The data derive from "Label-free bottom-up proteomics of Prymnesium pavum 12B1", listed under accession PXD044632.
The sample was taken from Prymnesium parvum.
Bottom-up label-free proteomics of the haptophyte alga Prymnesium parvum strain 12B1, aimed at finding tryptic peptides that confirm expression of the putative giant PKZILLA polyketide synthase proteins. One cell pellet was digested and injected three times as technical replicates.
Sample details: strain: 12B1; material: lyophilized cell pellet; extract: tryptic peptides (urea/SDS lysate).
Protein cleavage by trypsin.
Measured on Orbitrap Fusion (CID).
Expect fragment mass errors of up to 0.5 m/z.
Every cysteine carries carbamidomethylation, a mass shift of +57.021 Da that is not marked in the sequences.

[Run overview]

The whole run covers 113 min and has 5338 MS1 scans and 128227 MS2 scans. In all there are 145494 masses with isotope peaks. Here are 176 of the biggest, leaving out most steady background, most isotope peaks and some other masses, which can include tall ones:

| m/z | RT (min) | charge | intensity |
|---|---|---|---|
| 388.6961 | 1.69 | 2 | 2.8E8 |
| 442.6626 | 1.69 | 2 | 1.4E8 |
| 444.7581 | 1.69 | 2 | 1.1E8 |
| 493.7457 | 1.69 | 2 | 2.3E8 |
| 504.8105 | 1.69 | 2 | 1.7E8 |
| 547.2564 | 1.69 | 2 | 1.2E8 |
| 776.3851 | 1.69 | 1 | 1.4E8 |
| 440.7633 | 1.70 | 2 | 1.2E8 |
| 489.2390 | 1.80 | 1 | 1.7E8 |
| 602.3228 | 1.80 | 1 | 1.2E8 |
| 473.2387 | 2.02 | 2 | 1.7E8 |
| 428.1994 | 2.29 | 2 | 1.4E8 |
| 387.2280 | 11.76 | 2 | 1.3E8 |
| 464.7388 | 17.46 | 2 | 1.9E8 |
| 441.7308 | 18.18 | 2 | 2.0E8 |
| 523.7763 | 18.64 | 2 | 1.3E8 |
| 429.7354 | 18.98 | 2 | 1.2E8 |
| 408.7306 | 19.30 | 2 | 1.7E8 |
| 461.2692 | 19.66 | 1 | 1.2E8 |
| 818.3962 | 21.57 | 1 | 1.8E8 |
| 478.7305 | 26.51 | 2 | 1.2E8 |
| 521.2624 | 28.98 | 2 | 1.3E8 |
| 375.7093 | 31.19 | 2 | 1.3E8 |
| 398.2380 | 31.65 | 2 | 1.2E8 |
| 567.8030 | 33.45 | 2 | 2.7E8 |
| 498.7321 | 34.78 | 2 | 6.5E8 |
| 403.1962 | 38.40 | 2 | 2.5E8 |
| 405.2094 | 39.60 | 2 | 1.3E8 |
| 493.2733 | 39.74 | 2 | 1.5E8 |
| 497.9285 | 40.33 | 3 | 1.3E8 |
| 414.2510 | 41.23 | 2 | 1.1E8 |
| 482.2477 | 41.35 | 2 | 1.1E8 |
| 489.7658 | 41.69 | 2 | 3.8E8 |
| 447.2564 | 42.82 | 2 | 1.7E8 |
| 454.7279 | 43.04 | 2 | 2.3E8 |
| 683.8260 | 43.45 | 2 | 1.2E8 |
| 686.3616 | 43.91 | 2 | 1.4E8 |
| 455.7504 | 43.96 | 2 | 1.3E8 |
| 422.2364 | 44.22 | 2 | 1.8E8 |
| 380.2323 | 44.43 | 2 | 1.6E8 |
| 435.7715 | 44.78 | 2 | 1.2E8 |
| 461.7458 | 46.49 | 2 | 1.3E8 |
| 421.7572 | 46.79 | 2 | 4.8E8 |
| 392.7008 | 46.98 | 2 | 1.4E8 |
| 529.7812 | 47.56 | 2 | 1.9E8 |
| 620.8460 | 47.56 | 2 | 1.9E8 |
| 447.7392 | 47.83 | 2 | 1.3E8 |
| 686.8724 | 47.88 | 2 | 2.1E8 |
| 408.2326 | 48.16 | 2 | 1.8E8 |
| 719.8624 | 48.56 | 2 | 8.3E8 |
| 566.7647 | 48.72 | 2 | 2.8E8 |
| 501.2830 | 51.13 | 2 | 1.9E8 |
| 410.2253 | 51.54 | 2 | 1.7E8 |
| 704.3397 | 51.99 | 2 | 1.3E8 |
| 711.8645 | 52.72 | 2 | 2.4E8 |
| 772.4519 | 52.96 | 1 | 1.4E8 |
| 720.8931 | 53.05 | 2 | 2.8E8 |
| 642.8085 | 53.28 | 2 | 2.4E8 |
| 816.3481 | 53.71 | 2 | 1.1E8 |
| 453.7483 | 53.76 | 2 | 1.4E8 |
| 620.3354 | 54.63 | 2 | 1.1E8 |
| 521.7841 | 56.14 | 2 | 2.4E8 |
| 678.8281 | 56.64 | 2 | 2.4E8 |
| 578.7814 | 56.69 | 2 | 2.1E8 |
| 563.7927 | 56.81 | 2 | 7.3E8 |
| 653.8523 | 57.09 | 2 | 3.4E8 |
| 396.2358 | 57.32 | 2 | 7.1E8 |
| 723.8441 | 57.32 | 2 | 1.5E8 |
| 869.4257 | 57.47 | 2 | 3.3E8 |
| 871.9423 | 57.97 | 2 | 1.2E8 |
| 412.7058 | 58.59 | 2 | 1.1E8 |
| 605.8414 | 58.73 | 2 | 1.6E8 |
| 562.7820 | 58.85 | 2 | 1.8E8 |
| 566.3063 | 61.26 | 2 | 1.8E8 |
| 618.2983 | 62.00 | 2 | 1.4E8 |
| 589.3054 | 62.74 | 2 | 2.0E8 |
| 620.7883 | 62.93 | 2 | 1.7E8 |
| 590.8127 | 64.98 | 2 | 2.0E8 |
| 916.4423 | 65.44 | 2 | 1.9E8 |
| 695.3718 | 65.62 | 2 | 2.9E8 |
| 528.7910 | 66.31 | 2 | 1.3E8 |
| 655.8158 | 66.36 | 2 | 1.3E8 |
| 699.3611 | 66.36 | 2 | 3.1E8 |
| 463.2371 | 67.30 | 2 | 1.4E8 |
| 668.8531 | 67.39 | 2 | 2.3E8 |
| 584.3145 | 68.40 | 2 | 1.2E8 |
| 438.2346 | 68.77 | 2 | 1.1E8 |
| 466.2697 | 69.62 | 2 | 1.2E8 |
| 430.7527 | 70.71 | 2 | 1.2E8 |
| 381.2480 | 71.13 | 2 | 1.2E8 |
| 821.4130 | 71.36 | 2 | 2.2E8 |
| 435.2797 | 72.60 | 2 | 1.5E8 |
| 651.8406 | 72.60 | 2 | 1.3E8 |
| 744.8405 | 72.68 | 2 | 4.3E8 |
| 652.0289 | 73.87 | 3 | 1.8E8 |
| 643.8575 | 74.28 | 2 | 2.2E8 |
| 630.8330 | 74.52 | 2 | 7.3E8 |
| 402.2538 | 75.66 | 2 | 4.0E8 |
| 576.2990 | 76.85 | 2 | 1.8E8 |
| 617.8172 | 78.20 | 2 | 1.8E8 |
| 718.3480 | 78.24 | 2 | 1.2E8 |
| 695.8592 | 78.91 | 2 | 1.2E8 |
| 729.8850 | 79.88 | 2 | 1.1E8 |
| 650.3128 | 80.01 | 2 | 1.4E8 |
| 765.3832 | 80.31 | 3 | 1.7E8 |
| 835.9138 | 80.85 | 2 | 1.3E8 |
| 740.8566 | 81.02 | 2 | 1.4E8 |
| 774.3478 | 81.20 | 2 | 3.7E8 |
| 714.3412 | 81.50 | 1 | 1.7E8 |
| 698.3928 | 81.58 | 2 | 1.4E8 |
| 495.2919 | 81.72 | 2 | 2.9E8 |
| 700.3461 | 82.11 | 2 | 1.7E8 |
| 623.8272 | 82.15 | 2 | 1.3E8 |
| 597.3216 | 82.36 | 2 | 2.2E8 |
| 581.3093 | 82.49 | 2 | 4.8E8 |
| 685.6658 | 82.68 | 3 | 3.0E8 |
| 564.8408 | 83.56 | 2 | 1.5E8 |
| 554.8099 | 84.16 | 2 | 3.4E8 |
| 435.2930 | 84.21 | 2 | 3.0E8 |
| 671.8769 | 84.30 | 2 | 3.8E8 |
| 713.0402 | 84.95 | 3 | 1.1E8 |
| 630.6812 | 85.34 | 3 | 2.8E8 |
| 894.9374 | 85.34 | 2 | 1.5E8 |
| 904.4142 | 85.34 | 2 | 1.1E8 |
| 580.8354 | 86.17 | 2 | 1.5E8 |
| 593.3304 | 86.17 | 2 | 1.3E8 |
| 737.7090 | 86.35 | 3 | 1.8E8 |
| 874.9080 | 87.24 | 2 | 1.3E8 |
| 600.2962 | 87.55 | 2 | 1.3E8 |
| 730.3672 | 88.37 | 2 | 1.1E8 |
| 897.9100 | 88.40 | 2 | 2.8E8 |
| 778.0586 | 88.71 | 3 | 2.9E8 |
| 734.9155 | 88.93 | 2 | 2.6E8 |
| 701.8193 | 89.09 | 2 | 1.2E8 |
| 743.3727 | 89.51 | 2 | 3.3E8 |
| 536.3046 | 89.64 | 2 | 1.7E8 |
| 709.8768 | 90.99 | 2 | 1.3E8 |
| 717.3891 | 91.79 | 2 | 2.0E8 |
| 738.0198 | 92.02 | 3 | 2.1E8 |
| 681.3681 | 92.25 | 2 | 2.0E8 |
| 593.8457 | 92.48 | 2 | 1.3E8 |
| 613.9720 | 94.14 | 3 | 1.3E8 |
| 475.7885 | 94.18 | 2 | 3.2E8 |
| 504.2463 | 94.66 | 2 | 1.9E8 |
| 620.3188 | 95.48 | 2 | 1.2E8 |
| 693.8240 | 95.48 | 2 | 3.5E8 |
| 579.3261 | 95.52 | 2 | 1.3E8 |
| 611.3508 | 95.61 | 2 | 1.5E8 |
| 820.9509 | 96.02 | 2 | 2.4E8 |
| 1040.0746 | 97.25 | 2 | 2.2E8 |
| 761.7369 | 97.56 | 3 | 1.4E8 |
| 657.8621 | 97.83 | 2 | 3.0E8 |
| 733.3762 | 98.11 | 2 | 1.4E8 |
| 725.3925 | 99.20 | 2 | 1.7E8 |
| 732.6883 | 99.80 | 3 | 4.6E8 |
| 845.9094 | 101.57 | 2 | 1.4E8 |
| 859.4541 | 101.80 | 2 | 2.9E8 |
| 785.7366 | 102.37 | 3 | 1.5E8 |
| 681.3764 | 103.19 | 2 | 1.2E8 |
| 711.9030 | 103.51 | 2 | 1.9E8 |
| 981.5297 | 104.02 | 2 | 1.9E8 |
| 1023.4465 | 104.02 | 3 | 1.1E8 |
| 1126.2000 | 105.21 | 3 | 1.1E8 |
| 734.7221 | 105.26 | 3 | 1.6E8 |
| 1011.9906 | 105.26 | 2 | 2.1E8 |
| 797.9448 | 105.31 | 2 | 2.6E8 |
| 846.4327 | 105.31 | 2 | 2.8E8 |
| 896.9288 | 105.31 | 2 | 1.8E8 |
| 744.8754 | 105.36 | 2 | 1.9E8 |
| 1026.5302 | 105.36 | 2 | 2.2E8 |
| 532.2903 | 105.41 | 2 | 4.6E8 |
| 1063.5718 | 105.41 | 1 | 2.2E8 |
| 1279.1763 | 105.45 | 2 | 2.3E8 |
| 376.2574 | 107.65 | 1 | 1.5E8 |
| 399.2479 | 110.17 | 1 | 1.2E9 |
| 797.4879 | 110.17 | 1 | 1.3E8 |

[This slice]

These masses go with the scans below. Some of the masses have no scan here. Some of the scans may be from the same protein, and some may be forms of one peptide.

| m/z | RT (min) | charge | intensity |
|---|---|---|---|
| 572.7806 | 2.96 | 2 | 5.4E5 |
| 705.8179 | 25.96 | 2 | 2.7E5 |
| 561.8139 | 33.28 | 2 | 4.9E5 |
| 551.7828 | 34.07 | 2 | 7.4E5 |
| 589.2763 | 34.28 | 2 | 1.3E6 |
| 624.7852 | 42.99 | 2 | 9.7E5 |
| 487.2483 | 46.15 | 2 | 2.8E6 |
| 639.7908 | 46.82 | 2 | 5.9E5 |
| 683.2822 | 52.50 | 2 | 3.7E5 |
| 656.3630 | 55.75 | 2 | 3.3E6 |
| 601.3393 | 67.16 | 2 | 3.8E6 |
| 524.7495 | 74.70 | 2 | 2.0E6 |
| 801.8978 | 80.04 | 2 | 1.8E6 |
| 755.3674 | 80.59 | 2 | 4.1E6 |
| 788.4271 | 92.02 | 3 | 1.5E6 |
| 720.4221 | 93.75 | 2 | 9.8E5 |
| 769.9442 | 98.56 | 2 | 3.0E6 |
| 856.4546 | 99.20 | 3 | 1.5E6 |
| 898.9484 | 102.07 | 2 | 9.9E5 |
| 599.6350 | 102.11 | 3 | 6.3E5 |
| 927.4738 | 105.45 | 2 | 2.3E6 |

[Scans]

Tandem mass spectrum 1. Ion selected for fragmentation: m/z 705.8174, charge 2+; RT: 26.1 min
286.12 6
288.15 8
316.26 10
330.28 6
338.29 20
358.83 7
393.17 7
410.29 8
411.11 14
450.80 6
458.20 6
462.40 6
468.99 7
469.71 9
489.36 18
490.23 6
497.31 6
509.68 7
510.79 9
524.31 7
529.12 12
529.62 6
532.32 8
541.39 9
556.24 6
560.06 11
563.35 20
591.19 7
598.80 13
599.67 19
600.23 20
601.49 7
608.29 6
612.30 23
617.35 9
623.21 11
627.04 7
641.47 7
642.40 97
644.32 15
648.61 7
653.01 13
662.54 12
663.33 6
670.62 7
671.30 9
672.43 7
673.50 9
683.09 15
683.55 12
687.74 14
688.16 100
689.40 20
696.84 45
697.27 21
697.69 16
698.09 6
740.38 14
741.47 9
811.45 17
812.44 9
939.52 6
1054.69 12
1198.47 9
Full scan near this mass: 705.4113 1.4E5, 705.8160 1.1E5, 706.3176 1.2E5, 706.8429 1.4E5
Peaks accounted for:
612.30  y6
683.55  y7 +A
740.38  y8 +G
811.45  y9 +A
939.52  y11 +GA
1054.69  y12 +D
563.35  y13++ +A
286.12  b3 +[+27.9949]-GAE
529.12  b6 +ADG
600.23  b7 +A
671.30  b8 +A
458.20  y5-NH3
696.84  precursor-H2O++
812.44  y9 M+1
Peptide matches:
#1 [+27.9949]-GAEADGAAGAHSAAAR | fairly confident, 85%
#2 anything else | doubtful, 15%
From: LOV domain-containing protein (AB1Y20_009768, A0AB34K2J2)

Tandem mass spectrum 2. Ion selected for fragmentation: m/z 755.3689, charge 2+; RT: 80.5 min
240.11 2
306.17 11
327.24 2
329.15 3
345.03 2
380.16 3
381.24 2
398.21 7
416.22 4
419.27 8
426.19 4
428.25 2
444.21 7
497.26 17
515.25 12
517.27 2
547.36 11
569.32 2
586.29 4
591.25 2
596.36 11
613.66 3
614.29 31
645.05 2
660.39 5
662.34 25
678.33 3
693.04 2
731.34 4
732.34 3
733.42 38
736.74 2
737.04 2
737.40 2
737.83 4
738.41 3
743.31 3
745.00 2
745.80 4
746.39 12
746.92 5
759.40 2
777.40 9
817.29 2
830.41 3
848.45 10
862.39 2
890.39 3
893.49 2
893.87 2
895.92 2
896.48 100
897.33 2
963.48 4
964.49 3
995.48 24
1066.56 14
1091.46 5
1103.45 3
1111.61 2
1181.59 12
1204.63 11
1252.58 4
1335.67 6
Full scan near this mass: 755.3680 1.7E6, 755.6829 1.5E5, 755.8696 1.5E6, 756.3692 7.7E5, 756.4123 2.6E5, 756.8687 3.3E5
Peaks accounted for:
306.17  y2 +MR
419.27  y3 +I
547.36  y4 +Q
662.34  y5 +D
733.42  y6 +A
896.48  y7 +Y
995.48  y8 +V
1066.56  y9 +A
1181.59  y10 +D
1252.58  y11 +A
329.15  b4
444.21  b5 +D
515.25  b6 +A
614.29  b7 +V
777.40  b8 +Y
848.45  b9 +A
963.48  b10 +D
1091.46  b11 +Q
1204.63  b12 +I
1335.67  b13 +M
240.11  b3-H2O
426.19  b5-H2O
497.26  b6-H2O
596.36  b7-H2O
759.40  b8-H2O
830.41  b9-H2O
416.22  a5
746.39  precursor-H2O++
897.33  y7 M+1
Peptide matches:
#1 VSAADAVYADQIMR | confident, 99%
From: LOV domain-containing protein (AB1Y20_009768, A0AB34K2J2)

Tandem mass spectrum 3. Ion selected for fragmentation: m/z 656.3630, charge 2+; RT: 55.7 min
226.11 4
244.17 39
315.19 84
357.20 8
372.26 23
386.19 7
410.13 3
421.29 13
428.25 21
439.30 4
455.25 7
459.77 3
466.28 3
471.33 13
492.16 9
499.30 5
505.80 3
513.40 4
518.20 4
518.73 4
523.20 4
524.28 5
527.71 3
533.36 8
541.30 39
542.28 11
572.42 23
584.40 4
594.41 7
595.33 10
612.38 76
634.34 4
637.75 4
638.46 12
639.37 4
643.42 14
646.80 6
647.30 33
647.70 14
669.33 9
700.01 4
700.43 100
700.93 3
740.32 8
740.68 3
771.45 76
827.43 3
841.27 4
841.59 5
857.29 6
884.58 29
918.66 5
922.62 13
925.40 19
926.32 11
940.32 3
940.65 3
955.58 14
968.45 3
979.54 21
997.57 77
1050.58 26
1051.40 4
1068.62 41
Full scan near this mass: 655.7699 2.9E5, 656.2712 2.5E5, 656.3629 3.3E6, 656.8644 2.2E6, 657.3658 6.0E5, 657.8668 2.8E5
Peaks accounted for:
244.17  y2 +PK
315.19  y3 +A
372.26  y4 +G
471.33  y5 +V
572.42  y6 +T
643.42  y7 +A
700.43  y8 +G
771.45  y9 +A
884.58  y10 +L
955.58  y11 +A
357.20  b3 +LDQ
428.25  b4 +A
541.30  b5 +L
612.38  b6 +A
669.33  b7 +G
740.32  b8 +A
841.59  b9 +T
940.65  b10 +V
997.57  b11 +G
1068.62  b12 +A
226.11  y2-H2O
524.28  b5-NH3
594.41  b6-H2O
595.33  b6-NH3
922.62  b10-H2O
979.54  b11-H2O
1050.58  b12-H2O
513.40  a5
584.40  a6
647.30  precursor-H2O++
542.28  b5 M+1
1051.40  b12-H2O M+1
Peptide matches:
#1 LDQALAGATVGAPK | confident, 99%
From: LOV domain-containing protein (AB1Y20_009768, A0AB34K2J2)

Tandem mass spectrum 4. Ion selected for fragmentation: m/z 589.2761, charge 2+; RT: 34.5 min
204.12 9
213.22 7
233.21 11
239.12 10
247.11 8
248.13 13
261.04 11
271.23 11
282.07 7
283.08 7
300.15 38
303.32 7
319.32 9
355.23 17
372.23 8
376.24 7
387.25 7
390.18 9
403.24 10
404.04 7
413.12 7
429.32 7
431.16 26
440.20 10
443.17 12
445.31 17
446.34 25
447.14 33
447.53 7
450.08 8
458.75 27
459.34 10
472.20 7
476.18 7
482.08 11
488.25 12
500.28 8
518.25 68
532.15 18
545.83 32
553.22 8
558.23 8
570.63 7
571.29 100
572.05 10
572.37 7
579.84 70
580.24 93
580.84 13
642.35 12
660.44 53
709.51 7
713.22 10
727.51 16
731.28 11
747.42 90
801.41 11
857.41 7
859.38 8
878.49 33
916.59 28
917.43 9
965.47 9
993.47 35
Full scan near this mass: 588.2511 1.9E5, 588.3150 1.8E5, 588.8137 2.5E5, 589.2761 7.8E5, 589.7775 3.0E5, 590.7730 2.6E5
Peaks accounted for:
248.13  y2 +TK
319.32  y3 +A
390.18  y4 +A
447.14  y5 +G
660.44  y8 +AAA
747.42  y9 +S
878.49  y10 +M
993.47  y11 +D
545.83  y12++ +P
300.15  b3 +SPD
431.16  b4 +M
731.28  b8
859.38  b10 +GA
372.23  y4-H2O
429.32  y5-H2O
282.07  b3-H2O
413.12  b4-H2O
713.22  b8-H2O
403.24  a4
500.28  b5-H2O or y6-H2O
518.25  b5 or y6
571.29  b6-H2O or y7-H2O
642.35  y8-H2O or b7-H2O
580.24  precursor-H2O++
Peptide matches:
#1 SPDMSAAAGAATK | confident, 99%
From: LOV domain-containing protein (AB1Y20_009768, A0AB34K2J2)

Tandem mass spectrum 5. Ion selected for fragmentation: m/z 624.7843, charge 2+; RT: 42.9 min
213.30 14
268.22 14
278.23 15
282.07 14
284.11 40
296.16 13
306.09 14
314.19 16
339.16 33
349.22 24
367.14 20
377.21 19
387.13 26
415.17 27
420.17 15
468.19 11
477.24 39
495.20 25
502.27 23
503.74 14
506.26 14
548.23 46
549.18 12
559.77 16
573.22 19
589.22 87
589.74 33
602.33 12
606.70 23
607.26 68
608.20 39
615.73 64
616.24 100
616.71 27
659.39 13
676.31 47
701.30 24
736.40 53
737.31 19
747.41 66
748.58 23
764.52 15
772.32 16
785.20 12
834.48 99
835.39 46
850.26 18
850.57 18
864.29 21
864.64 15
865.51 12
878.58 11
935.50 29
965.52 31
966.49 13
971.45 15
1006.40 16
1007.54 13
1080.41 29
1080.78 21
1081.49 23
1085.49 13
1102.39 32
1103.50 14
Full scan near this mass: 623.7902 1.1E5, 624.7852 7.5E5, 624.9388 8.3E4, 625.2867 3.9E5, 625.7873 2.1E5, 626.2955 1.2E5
Peaks accounted for:
278.23  y2 +MK
349.22  y3 +A
420.17  y4 +A
477.24  y5 +G
548.23  y6 +A
676.31  y7 +Q
339.16  y7++
747.41  y8 +A
834.48  y9 +S
965.52  y10 +M
1080.41  y11 +D
589.22  y12++ +P
284.11  b3 +APD
415.17  b4 +M
502.27  b5 +S
573.22  b6 +A
701.30  b7 +Q
772.32  b8 +A
971.45  b11 +GAA
1102.39  b12 +M
1085.49  b12-NH3
387.13  a4
616.24  precursor-H2O++
549.18  y6 M+1
748.58  y8 M+1
835.39  y9 M+1
966.49  y10 M+1
1103.50  b12 M+1
Peptide matches:
#1 APDMSAQAGAAMK | confident, 99%
From: LOV domain-containing protein (AB1Y20_009768, A0AB34K2J2)

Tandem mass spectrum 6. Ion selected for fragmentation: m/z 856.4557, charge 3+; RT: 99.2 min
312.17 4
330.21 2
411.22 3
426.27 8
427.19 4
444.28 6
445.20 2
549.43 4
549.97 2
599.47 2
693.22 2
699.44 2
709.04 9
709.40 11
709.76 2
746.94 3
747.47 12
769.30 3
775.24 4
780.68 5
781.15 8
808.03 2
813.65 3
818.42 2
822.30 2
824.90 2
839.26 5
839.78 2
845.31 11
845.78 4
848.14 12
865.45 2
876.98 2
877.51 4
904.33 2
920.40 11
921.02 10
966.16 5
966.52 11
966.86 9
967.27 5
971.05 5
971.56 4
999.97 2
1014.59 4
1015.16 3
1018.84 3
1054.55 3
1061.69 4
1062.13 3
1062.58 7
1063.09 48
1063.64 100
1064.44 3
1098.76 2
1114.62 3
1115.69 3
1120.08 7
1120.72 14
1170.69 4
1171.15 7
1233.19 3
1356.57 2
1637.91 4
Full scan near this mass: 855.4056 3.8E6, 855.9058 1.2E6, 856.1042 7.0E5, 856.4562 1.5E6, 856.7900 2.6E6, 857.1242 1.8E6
Peaks accounted for:
549.43  y9++
920.40  y16++
1062.58  y19++ +PST
709.04  y19+++
330.21  b3 +DLT
312.17  b3-H2O
426.27  b4-H2O
Peptide matches:
#1 DLTNPSTSQNIEGLPLTQLELKR | fairly confident, 90%
From: LOV domain-containing protein (AB1Y20_009768, A0AB34K2J2)

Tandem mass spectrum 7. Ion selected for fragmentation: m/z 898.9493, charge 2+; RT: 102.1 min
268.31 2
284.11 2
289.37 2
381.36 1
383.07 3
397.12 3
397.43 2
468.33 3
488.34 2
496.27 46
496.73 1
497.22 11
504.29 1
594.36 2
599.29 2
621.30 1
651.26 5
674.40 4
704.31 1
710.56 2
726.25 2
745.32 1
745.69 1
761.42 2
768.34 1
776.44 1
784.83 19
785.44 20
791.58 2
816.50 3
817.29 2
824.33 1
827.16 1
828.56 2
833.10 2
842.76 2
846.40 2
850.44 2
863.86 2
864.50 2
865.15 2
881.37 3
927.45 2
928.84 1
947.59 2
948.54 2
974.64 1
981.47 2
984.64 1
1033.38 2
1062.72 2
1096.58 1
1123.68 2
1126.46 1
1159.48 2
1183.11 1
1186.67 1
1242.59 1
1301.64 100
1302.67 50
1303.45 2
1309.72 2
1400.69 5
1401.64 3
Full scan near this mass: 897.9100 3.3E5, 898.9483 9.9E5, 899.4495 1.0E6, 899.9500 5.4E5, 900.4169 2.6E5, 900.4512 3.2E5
Peaks accounted for:
488.34  y5
674.40  y6 +W
816.50  y8 +AA
1301.64  y12
651.26  y12++
1400.69  y13 +V
784.83  y15++ +PA
397.12  b4
496.27  b5 +V
850.44  b8 +PEQ
468.33  a5
1302.67  y12 M+1
1401.64  y13 M+1
Peptide matches:
#1 LDPAVPEQMAAWAQAAK | confident, 99%
From: LOV domain-containing protein (AB1Y20_009768, A0AB34K2J2)

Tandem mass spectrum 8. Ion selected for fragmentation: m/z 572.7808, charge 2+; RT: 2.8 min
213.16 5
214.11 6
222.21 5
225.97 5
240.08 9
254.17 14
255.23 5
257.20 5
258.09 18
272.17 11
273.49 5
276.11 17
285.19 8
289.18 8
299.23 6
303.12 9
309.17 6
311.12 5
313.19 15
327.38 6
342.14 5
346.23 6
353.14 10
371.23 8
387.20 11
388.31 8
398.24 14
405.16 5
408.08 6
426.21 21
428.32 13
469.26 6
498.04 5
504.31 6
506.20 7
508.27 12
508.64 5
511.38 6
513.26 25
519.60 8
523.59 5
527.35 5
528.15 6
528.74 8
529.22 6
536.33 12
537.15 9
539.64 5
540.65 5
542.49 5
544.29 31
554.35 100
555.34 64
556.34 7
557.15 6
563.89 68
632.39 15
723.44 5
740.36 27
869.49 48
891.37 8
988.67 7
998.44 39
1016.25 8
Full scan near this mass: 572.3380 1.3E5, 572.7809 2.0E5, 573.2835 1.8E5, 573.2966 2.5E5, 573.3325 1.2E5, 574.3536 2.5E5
Peaks accounted for:
276.11  y2 +EK
405.16  y3 +E
504.31  y4 +V
632.39  y5 +Q
891.37  y8 +GSD
254.17  b2 +RP
311.12  b3 +G
398.24  b4 +S
513.26  b5 +D
740.36  b7 +QV
869.49  b8 +E
998.44  b9 +E
258.09  y2-H2O
387.20  y3-H2O
723.44  b7-NH3
563.89  precursor-H2O++
Peptide matches:
#1 RPGSDQVEEK | confident, 99%
From: LOV domain-containing protein (AB1Y20_009768, A0AB34K2J2)

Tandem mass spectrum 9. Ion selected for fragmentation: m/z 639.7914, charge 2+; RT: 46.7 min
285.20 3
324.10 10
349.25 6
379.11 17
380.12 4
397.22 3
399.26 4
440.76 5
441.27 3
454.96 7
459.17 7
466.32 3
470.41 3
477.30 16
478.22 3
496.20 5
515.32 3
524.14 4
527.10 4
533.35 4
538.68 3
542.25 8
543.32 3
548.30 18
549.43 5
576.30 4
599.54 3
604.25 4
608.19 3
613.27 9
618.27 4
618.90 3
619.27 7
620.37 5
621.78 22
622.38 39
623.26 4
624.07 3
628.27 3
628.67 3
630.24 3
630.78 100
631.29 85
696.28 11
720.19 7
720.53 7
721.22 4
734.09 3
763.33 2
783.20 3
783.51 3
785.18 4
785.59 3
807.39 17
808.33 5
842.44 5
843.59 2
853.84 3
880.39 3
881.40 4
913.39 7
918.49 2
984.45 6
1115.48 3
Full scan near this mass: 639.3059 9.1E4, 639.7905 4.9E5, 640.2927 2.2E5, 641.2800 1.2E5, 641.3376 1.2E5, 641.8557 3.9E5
Peaks accounted for:
349.25  y3 +AMK
477.30  y5 +GA
548.30  y6 +A
619.27  y7 +A
807.39  y9 +ST
324.10  b3-NH3
542.25  b5-NH3
842.44  b9-NH3
913.39  b10-NH3
984.45  b11-NH3
1115.48  b12-NH3
630.78  precursor-H2O++
478.22  y5 M+1
543.32  b5-NH3 M+1
549.43  y6 M+1
808.33  y9 M+1
843.59  b9-NH3 M+1
Peptide matches:
#1 QPDMSTAAGAAMK | confident, 99%
From: LOV domain-containing protein (AB1Y20_009768, A0AB34K2J2)

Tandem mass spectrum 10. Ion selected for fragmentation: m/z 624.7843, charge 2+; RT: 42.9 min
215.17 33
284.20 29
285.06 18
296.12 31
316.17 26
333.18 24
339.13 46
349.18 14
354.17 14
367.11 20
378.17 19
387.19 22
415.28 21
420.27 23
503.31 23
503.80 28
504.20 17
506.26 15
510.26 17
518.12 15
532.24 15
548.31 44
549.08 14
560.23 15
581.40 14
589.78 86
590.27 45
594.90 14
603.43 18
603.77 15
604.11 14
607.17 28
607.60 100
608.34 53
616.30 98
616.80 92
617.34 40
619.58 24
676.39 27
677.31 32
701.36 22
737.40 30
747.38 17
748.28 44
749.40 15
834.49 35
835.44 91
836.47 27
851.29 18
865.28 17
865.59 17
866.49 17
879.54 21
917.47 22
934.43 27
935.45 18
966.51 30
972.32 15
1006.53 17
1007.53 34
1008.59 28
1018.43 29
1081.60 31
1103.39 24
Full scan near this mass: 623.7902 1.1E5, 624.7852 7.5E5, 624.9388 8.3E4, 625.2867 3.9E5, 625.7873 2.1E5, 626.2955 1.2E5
The same precursor as scan 5 and at about the same time. Recurring here: that scan's b7, y3, y4, y6, y7, y7++, y8 and y9.
Peaks accounted for:
349.18  y3 +AMK
420.27  y4 +A
548.31  y6 +AG
676.39  y7 +Q
339.13  y7++
747.38  y8 +A
834.49  y9 +S
284.20  b3 +APD
415.28  b4 +M
701.36  b7 +SAQ
387.19  a4
Peptide matches:
#1 APDMSAQAGAAMK | confident, 99%
From: LOV domain-containing protein (AB1Y20_009768, A0AB34K2J2)

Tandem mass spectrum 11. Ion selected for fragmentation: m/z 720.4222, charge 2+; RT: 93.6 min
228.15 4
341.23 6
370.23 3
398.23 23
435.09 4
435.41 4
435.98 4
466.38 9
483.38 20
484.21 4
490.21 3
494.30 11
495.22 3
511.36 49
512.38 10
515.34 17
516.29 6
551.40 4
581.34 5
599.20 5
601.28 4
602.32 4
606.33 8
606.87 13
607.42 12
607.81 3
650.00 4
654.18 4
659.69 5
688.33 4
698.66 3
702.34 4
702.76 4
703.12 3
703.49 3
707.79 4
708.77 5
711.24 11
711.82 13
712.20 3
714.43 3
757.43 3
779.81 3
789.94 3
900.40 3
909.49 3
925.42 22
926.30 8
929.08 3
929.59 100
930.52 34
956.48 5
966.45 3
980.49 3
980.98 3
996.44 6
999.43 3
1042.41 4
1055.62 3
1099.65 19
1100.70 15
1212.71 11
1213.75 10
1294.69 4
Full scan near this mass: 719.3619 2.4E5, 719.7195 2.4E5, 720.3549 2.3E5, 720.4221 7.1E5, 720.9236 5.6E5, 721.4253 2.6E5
Peaks accounted for:
490.21  y4
929.59  y8
1099.65  y10 +GI
1212.71  y11 +I
606.87  y11++
228.15  b2 +NI
341.23  b3 +I
398.23  b4 +G
511.36  b5 +I
601.28  y5-NH3
702.34  y6-NH3
494.30  b5-NH3
370.23  a4
483.38  a5
711.24  precursor-H2O++
495.22  b5-NH3 M+1
512.38  b5 M+1
930.52  y8 M+1
1100.70  y10 M+1
1213.75  y11 M+1
Peptide matches:
#1 NIIGIPLTQTELK | fairly confident, 90%
From: LOV domain-containing protein (AB1Y20_009768, A0AB34K2J2)

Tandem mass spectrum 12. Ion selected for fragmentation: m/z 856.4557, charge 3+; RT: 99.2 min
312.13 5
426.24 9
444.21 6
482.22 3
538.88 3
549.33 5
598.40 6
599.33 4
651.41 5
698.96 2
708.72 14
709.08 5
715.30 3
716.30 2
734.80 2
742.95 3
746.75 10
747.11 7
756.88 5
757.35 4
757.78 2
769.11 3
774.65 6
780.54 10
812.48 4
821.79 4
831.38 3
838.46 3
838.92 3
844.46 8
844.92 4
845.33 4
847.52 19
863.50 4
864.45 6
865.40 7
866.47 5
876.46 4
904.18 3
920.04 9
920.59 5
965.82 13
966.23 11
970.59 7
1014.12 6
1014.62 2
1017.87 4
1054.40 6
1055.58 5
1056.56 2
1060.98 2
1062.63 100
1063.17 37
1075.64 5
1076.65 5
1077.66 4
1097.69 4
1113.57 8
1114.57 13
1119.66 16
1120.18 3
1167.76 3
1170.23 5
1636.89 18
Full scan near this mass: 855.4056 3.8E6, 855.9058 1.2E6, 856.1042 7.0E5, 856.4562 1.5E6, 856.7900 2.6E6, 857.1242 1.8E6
The same precursor as scan 6 and at about the same time. Recurring here: scan 6's y9++, y16++, y19++ and y19+++.
Peaks accounted for:
1097.69  y9
549.33  y9++
698.96  y12++ +EGL
876.46  y15++ +QNI
920.04  y16++ +S
970.59  y17++ +T
1014.12  y18++ +S
1062.63  y19++ +P
708.72  y19+++
1119.66  y20++ +N
1170.23  y21++ +T
780.54  y21+++
444.21  b4
312.13  b3-H2O
426.24  b4-H2O
746.75  y20+++ or y13-H2O++
Peptide matches:
#1 DLTNPSTSQNIEGLPLTQLELKR | fairly confident, 90%
From: LOV domain-containing protein (AB1Y20_009768, A0AB34K2J2)

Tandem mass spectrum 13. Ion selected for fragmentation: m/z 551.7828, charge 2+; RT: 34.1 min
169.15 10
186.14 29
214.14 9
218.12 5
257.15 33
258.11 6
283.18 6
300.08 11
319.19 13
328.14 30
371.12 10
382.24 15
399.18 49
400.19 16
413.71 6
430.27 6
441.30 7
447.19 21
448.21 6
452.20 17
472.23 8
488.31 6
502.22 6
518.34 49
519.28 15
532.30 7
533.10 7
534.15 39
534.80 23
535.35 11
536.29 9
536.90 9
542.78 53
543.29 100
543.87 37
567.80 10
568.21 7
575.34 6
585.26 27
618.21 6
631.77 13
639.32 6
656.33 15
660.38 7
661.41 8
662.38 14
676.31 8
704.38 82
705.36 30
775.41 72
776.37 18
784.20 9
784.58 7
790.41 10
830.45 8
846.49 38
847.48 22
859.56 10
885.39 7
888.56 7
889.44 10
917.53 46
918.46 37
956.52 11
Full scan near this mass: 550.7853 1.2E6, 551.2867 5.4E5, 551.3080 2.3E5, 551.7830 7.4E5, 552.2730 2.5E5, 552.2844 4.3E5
Peaks accounted for:
218.12  y2 +AK
319.19  y3 +T
447.19  y4 +Q
518.34  y5 +A
704.38  y6 +W
775.41  y7 +A
846.49  y8 +A
917.53  y9 +A
186.14  b2 +GQ
257.15  b3 +A
328.14  b4 +A
399.18  b5 +A
585.26  b6 +W
656.33  b7 +A
885.39  b9 +QT
956.52  b10 +A
430.27  y4-NH3
169.15  b2-NH3
382.24  b5-NH3
568.21  b6-NH3
639.32  b7-NH3
300.08  a4
542.78  precursor-H2O++
400.19  b5 M+1
448.21  y4 M+1
519.28  y5 M+1
705.36  y6 M+1
776.37  y7 M+1
847.48  y8 M+1
Peptide matches:
#1 GQAAAWAQTAK | confident, 99%
From: LOV domain-containing protein (AB1Y20_009768, A0AB34K2J2)

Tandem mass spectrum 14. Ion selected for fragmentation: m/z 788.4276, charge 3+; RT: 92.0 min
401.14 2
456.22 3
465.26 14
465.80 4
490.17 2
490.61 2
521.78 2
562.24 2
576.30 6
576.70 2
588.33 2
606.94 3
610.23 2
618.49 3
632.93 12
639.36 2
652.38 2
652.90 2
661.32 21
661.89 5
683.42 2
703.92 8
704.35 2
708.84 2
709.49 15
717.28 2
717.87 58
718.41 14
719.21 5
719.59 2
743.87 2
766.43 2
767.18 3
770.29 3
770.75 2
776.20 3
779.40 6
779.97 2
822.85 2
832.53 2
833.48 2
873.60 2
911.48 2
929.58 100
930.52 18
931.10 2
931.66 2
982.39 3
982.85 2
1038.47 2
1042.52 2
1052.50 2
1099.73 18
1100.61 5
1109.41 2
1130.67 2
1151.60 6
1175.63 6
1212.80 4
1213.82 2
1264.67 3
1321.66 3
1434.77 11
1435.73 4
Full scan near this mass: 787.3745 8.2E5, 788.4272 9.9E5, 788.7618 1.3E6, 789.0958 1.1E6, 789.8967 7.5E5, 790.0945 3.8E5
Compared with scan 11, the neutral mass is about 923.43 Da heavier. Shared peaks include scan 11's y8, y10, y11 and y11++. Moved by the same mass: that scan's b2 to 1151.60 (b11 here), b3 to 1264.67 (b12 here), b4 to 1321.66 (b13 here), b5 to 1434.77 (b14 here).
Peaks accounted for:
618.49  y5
832.53  y7 +LT
929.58  y8 +P
465.26  y8++
1042.52  y9 +I
1099.73  y10 +G
1212.80  y11 +I
606.94  y11++
982.85  y18++
1038.47  b10
1151.60  b11 +I
576.30  b11++
1264.67  b12 +I
632.93  b12++
1321.66  b13 +G
661.32  b13++
1434.77  b14 +I
717.87  b14++
911.48  y8-H2O
779.40  b8-NH3
930.52  y8 M+1
1100.61  y10 M+1
1213.82  y11 M+1
1435.73  b14 M+1
Peptide matches:
#1 DVANPSPDKNIIGIPLTQTELK | confident, 99%
From: LOV domain-containing protein (AB1Y20_009768, A0AB34K2J2)

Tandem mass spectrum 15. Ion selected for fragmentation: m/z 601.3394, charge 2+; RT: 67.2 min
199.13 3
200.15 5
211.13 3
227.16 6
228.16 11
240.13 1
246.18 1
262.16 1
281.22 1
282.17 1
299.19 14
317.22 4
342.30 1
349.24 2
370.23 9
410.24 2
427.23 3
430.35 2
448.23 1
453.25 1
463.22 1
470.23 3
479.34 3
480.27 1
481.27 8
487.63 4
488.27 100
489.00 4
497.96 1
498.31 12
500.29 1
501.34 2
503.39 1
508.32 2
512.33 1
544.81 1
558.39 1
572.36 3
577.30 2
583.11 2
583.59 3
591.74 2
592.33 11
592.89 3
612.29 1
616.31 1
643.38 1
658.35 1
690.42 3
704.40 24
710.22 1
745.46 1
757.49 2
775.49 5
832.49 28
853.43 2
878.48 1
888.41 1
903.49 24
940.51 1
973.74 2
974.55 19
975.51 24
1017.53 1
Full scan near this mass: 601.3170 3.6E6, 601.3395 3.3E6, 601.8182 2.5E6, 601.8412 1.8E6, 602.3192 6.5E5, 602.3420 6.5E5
Peaks accounted for:
577.30  y5
690.42  y6 +L
975.51  y9 +PST
488.27  y9++
227.16  b2 +LL
479.34  y9-H2O++
199.13  a2
592.33  precursor-H2O++
Peptide matches:
#1 LLPSTLEVSSR | confident, 99%
From: LOV domain-containing protein (AB1Y20_009768, A0AB34K2J2)

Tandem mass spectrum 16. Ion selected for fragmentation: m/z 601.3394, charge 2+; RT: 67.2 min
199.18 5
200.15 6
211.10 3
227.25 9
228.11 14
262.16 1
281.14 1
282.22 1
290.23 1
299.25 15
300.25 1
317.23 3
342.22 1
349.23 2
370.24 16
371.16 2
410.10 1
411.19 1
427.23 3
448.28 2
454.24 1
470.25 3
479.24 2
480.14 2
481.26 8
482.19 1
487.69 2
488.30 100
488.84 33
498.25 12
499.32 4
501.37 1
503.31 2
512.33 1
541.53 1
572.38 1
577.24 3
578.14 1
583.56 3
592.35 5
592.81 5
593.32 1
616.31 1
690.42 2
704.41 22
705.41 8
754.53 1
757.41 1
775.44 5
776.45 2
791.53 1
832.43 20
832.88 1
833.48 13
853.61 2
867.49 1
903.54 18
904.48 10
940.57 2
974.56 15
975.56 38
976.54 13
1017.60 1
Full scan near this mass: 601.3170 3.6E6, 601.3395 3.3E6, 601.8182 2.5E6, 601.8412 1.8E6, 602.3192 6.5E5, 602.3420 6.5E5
Same precursor as scan 15 and at about the same time. Shared peaks include scan 15's b2, y5, y6, y9 and y9++.
Peaks accounted for:
448.28  y4
577.24  y5 +E
690.42  y6 +L
975.56  y9 +PST
488.30  y9++
227.25  b2 +LL
479.24  y9-H2O++
199.18  a2
592.35  precursor-H2O++
976.54  y9 M+1
Peptide matches:
#1 LLPSTLEVSSR | confident, 99%
From: LOV domain-containing protein (AB1Y20_009768, A0AB34K2J2)

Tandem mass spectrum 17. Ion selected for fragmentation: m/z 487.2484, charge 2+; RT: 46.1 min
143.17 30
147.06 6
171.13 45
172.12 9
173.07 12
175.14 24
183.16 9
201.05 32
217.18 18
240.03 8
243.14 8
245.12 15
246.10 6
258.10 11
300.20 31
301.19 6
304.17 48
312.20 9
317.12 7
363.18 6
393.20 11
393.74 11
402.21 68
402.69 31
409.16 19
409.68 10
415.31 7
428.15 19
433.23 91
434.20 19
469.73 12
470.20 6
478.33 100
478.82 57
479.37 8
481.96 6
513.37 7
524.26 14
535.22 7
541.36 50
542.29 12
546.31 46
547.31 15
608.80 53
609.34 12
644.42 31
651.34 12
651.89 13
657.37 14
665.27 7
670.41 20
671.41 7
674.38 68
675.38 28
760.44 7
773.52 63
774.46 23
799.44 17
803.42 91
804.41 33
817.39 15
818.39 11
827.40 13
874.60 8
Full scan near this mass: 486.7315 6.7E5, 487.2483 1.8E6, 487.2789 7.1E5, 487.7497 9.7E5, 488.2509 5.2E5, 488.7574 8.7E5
Peaks accounted for:
175.14  y1 +R
304.17  y2 +E
433.23  y3 +E
546.31  y4 +L
674.38  y5 +Q
803.42  y6 +E
402.21  y6++
171.13  b2 +GI
300.20  b3 +E
428.15  b4 +Q
541.36  b5 +L
670.41  b6 +E
799.44  b7 +E
415.31  y3-H2O
657.37  y5-NH3
524.26  b5-NH3
143.17  a2
513.37  a5
478.33  precursor-H2O++
434.20  y3 M+1
542.29  b5 M+1
547.31  y4 M+1
671.41  b6 M+1
675.38  y5 M+1
804.41  y6 M+1
Peptide matches:
#1 GIEQLEER | confident, 99%
From: LOV domain-containing protein (AB1Y20_009768, A0AB34K2J2)

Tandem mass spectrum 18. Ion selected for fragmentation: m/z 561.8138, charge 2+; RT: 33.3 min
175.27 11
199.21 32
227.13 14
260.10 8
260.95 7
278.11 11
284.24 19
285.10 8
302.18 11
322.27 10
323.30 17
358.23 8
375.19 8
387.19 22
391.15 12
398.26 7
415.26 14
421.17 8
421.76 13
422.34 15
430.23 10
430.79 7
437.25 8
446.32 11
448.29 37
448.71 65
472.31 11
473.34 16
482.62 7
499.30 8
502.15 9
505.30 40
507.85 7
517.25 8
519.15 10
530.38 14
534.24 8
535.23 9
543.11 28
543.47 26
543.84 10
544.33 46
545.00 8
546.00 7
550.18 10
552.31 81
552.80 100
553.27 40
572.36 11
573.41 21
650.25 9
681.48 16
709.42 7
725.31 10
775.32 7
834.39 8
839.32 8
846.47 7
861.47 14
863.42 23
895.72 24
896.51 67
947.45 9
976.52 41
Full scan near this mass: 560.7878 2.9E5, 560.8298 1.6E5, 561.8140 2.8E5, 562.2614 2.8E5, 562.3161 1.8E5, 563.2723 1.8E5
Peaks accounted for:
260.10  y2 +LK
473.34  y4 +NV
725.31  y6 +HD
839.32  y7 +N
896.51  y8 +G
448.71  y8++
505.30  y9++ +I
227.13  b2 +LI
284.24  b3 +G
398.26  b4 +N
535.23  b5 +H
650.25  b6 +D
863.42  b8 +NV
976.52  b9 +L
517.25  b5-H2O
846.47  b8-NH3
199.21  a2
552.80  precursor-H2O++
Peptide matches:
#1 LIGNHDNVLK | confident, 99%
From: LOV domain-containing protein (AB1Y20_009768, A0AB34K2J2)

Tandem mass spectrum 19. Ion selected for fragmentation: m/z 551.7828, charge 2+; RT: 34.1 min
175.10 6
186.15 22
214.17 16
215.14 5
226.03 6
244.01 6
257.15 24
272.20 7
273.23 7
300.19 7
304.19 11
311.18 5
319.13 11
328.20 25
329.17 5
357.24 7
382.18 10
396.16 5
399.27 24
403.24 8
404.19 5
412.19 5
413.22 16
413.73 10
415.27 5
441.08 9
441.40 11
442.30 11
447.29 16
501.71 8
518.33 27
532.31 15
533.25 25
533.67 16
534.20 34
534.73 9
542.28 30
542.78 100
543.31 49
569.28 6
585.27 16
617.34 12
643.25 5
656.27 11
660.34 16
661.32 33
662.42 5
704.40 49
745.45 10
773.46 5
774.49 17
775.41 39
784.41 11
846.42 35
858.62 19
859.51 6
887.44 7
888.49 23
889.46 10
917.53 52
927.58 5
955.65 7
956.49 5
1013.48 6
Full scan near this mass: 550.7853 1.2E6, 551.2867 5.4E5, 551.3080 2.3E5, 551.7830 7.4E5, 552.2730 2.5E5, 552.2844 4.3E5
Same precursor as scan 13 and at about the same time. Recurring here: that scan's b10, y3, y4, y5, y6, y7, y8 and y9.
Peaks accounted for:
319.13  y3 +TAK
447.29  y4 +Q
518.33  y5 +A
704.40  y6 +W
775.41  y7 +A
846.42  y8 +A
917.53  y9 +A
186.15  b2 +GQ
257.15  b3 +A
328.20  b4 +A
399.27  b5 +A
585.27  b6 +W
656.27  b7 +A
784.41  b8 +Q
956.49  b10 +TA
311.18  b4-NH3
382.18  b5-NH3
300.19  a4
542.78  precursor-H2O++
Peptide matches:
#1 GQAAAWAQTAK | confident, 99%
From: LOV domain-containing protein (AB1Y20_009768, A0AB34K2J2)

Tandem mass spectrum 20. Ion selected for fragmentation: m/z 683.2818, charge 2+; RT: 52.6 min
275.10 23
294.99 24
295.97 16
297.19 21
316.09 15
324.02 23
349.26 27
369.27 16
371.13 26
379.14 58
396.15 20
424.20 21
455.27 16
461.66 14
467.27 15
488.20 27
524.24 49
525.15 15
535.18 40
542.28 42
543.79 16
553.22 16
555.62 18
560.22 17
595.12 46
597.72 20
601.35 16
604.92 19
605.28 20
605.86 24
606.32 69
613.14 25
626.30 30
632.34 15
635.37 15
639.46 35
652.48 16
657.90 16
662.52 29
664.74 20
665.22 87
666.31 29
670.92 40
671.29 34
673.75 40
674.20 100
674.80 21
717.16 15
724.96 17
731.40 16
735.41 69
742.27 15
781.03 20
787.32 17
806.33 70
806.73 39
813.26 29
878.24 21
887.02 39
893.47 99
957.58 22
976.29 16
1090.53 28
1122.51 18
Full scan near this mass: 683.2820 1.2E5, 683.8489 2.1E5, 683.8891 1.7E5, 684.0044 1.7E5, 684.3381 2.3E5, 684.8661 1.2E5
Peaks accounted for:
349.26  y3 +AMK
535.18  y5 +GE
606.32  y6 +A
735.41  y7 +E
806.33  y8 +A
893.47  y9 +S
560.22  b5
1122.51  y11-NH3
455.27  b4-H2O
542.28  b5-H2O
742.27  b7-H2O
674.20  precursor-H2O++
Peptide matches:
#1 EPDMSAEAGEAMK | confident, 99%
From: LOV domain-containing protein (AB1Y20_009768, A0AB34K2J2)

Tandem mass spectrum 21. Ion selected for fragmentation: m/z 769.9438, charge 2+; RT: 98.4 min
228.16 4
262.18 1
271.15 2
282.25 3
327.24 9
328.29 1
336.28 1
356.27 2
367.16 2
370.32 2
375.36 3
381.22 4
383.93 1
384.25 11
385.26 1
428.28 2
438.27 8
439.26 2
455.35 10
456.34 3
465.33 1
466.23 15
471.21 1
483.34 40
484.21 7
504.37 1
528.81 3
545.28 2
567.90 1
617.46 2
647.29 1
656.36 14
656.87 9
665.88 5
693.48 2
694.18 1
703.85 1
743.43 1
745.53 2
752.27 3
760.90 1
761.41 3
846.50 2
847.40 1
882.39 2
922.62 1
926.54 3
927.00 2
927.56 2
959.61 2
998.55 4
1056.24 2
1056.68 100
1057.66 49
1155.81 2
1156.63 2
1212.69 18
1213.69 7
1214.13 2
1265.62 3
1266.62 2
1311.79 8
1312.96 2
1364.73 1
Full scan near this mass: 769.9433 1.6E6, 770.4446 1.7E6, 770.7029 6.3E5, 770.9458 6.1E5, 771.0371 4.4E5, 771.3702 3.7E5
Peaks accounted for:
262.18  y2 +SR
375.36  y3 +L
745.53  y6 +QLE
846.50  y7 +T
1056.68  y9 +PL
528.81  y9++
1155.81  y10 +V
1212.69  y11 +G
1311.79  y12 +V
656.36  y12++
228.16  b2 +NI
327.24  b3 +V
384.25  b4 +G
483.34  b5 +V
693.48  b7 +PL
466.23  b5-NH3
356.27  a4
455.35  a5
385.26  b4 M+1
484.21  b5 M+1
847.40  y7 M+1
1057.66  y9 M+1
1156.63  y10 M+1
1213.69  y11 M+1
1312.96  y12 M+1
Peptide matches:
#1 NIVGVPLTQLELSR | confident, 99%
From: LOV domain-containing protein (AB1Y20_009768, A0AB34K2J2)

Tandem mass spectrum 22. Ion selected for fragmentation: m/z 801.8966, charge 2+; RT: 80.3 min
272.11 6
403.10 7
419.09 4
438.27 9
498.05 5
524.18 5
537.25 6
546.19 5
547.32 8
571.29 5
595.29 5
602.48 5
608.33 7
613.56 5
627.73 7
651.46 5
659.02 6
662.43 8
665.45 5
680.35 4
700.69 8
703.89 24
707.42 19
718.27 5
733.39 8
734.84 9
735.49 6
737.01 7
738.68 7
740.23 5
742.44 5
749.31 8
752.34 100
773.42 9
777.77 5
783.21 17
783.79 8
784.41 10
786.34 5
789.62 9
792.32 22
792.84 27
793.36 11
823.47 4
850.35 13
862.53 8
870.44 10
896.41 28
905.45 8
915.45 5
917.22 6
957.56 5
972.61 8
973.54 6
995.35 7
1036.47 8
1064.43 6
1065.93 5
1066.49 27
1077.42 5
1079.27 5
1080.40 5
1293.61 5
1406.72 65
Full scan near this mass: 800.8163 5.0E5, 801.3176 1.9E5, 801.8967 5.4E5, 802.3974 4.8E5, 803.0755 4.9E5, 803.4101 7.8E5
Peaks accounted for:
547.32  y4
662.43  y5 +D
733.39  y6 +A
896.41  y7 +Y
1066.49  y9 +AV
1406.72  y12 +PQD
703.89  y12++
752.34  y13++ +P
537.25  b5
608.33  b6 +A
707.42  b7 +V
870.44  b8 +Y
792.84  precursor-H2O++
Peptide matches:
#1 VPPQDAVYADQLMR | confident, 99%
From: LOV domain-containing protein (AB1Y20_009768, A0AB34K2J2)

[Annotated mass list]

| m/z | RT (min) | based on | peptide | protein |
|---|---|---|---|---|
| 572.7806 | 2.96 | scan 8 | RPGSDQVEEK | LOV domain-containing protein (A0AB34K2J2) |
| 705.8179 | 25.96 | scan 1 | [+27.9949]-GAEADGAAGAHSAAAR | LOV domain-containing protein (A0AB34K2J2) |
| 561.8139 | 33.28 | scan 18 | LIGNHDNVLK | LOV domain-containing protein (A0AB34K2J2) |
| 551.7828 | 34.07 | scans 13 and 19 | GQAAAWAQTAK | LOV domain-containing protein (A0AB34K2J2) |
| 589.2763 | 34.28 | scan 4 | SPDMSAAAGAATK | LOV domain-containing protein (A0AB34K2J2) |
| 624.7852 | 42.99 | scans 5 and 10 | APDMSAQAGAAMK | LOV domain-containing protein (A0AB34K2J2) |
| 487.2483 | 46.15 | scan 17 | GIEQLEER | LOV domain-containing protein (A0AB34K2J2) |
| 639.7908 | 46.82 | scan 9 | QPDMSTAAGAAMK | LOV domain-containing protein (A0AB34K2J2) |
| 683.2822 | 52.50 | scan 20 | EPDMSAEAGEAMK | LOV domain-containing protein (A0AB34K2J2) |
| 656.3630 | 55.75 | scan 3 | LDQALAGATVGAPK | LOV domain-containing protein (A0AB34K2J2) |
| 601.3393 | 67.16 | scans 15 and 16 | LLPSTLEVSSR | LOV domain-containing protein (A0AB34K2J2) |
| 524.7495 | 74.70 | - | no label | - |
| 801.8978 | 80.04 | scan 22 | VPPQDAVYADQLMR | LOV domain-containing protein (A0AB34K2J2) |
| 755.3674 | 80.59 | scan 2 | VSAADAVYADQIMR | LOV domain-containing protein (A0AB34K2J2) |
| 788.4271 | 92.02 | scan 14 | DVANPSPDKNIIGIPLTQTELK | LOV domain-containing protein (A0AB34K2J2) |
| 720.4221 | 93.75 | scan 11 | NIIGIPLTQTELK | LOV domain-containing protein (A0AB34K2J2) |
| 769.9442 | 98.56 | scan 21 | NIVGVPLTQLELSR | LOV domain-containing protein (A0AB34K2J2) |
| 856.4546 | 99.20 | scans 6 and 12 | DLTNPSTSQNIEGLPLTQLELKR | LOV domain-containing protein (A0AB34K2J2) |
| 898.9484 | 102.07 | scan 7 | LDPAVPEQMAAWAQAAK | LOV domain-containing protein (A0AB34K2J2) |
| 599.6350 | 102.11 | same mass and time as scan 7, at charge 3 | LDPAVPEQMAAWAQAAK | LOV domain-containing protein (A0AB34K2J2) |
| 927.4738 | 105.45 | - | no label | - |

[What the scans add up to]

- Scans 1, 2, 3, 4, 5, 6, 7, 8, 9, 10, 11, 12, 13, 14, 15, 16, 17, 18, 19, 20, 21 and 22: 18 peptides of LOV domain-containing protein (AB1Y20_009768, A0AB34K2J2). These scans cover residues 1401-1422, 1602-1611, 1816-1825, 2009-2022, 2075-2087, 2235-2247, 2274-2289, 2395-2407, 2475-2502, 2522-2538, 2668-2675, 2682-2692, 2795-2817, 2881-2893, 3537-3547 and 3570-3583 of its 3658 residues.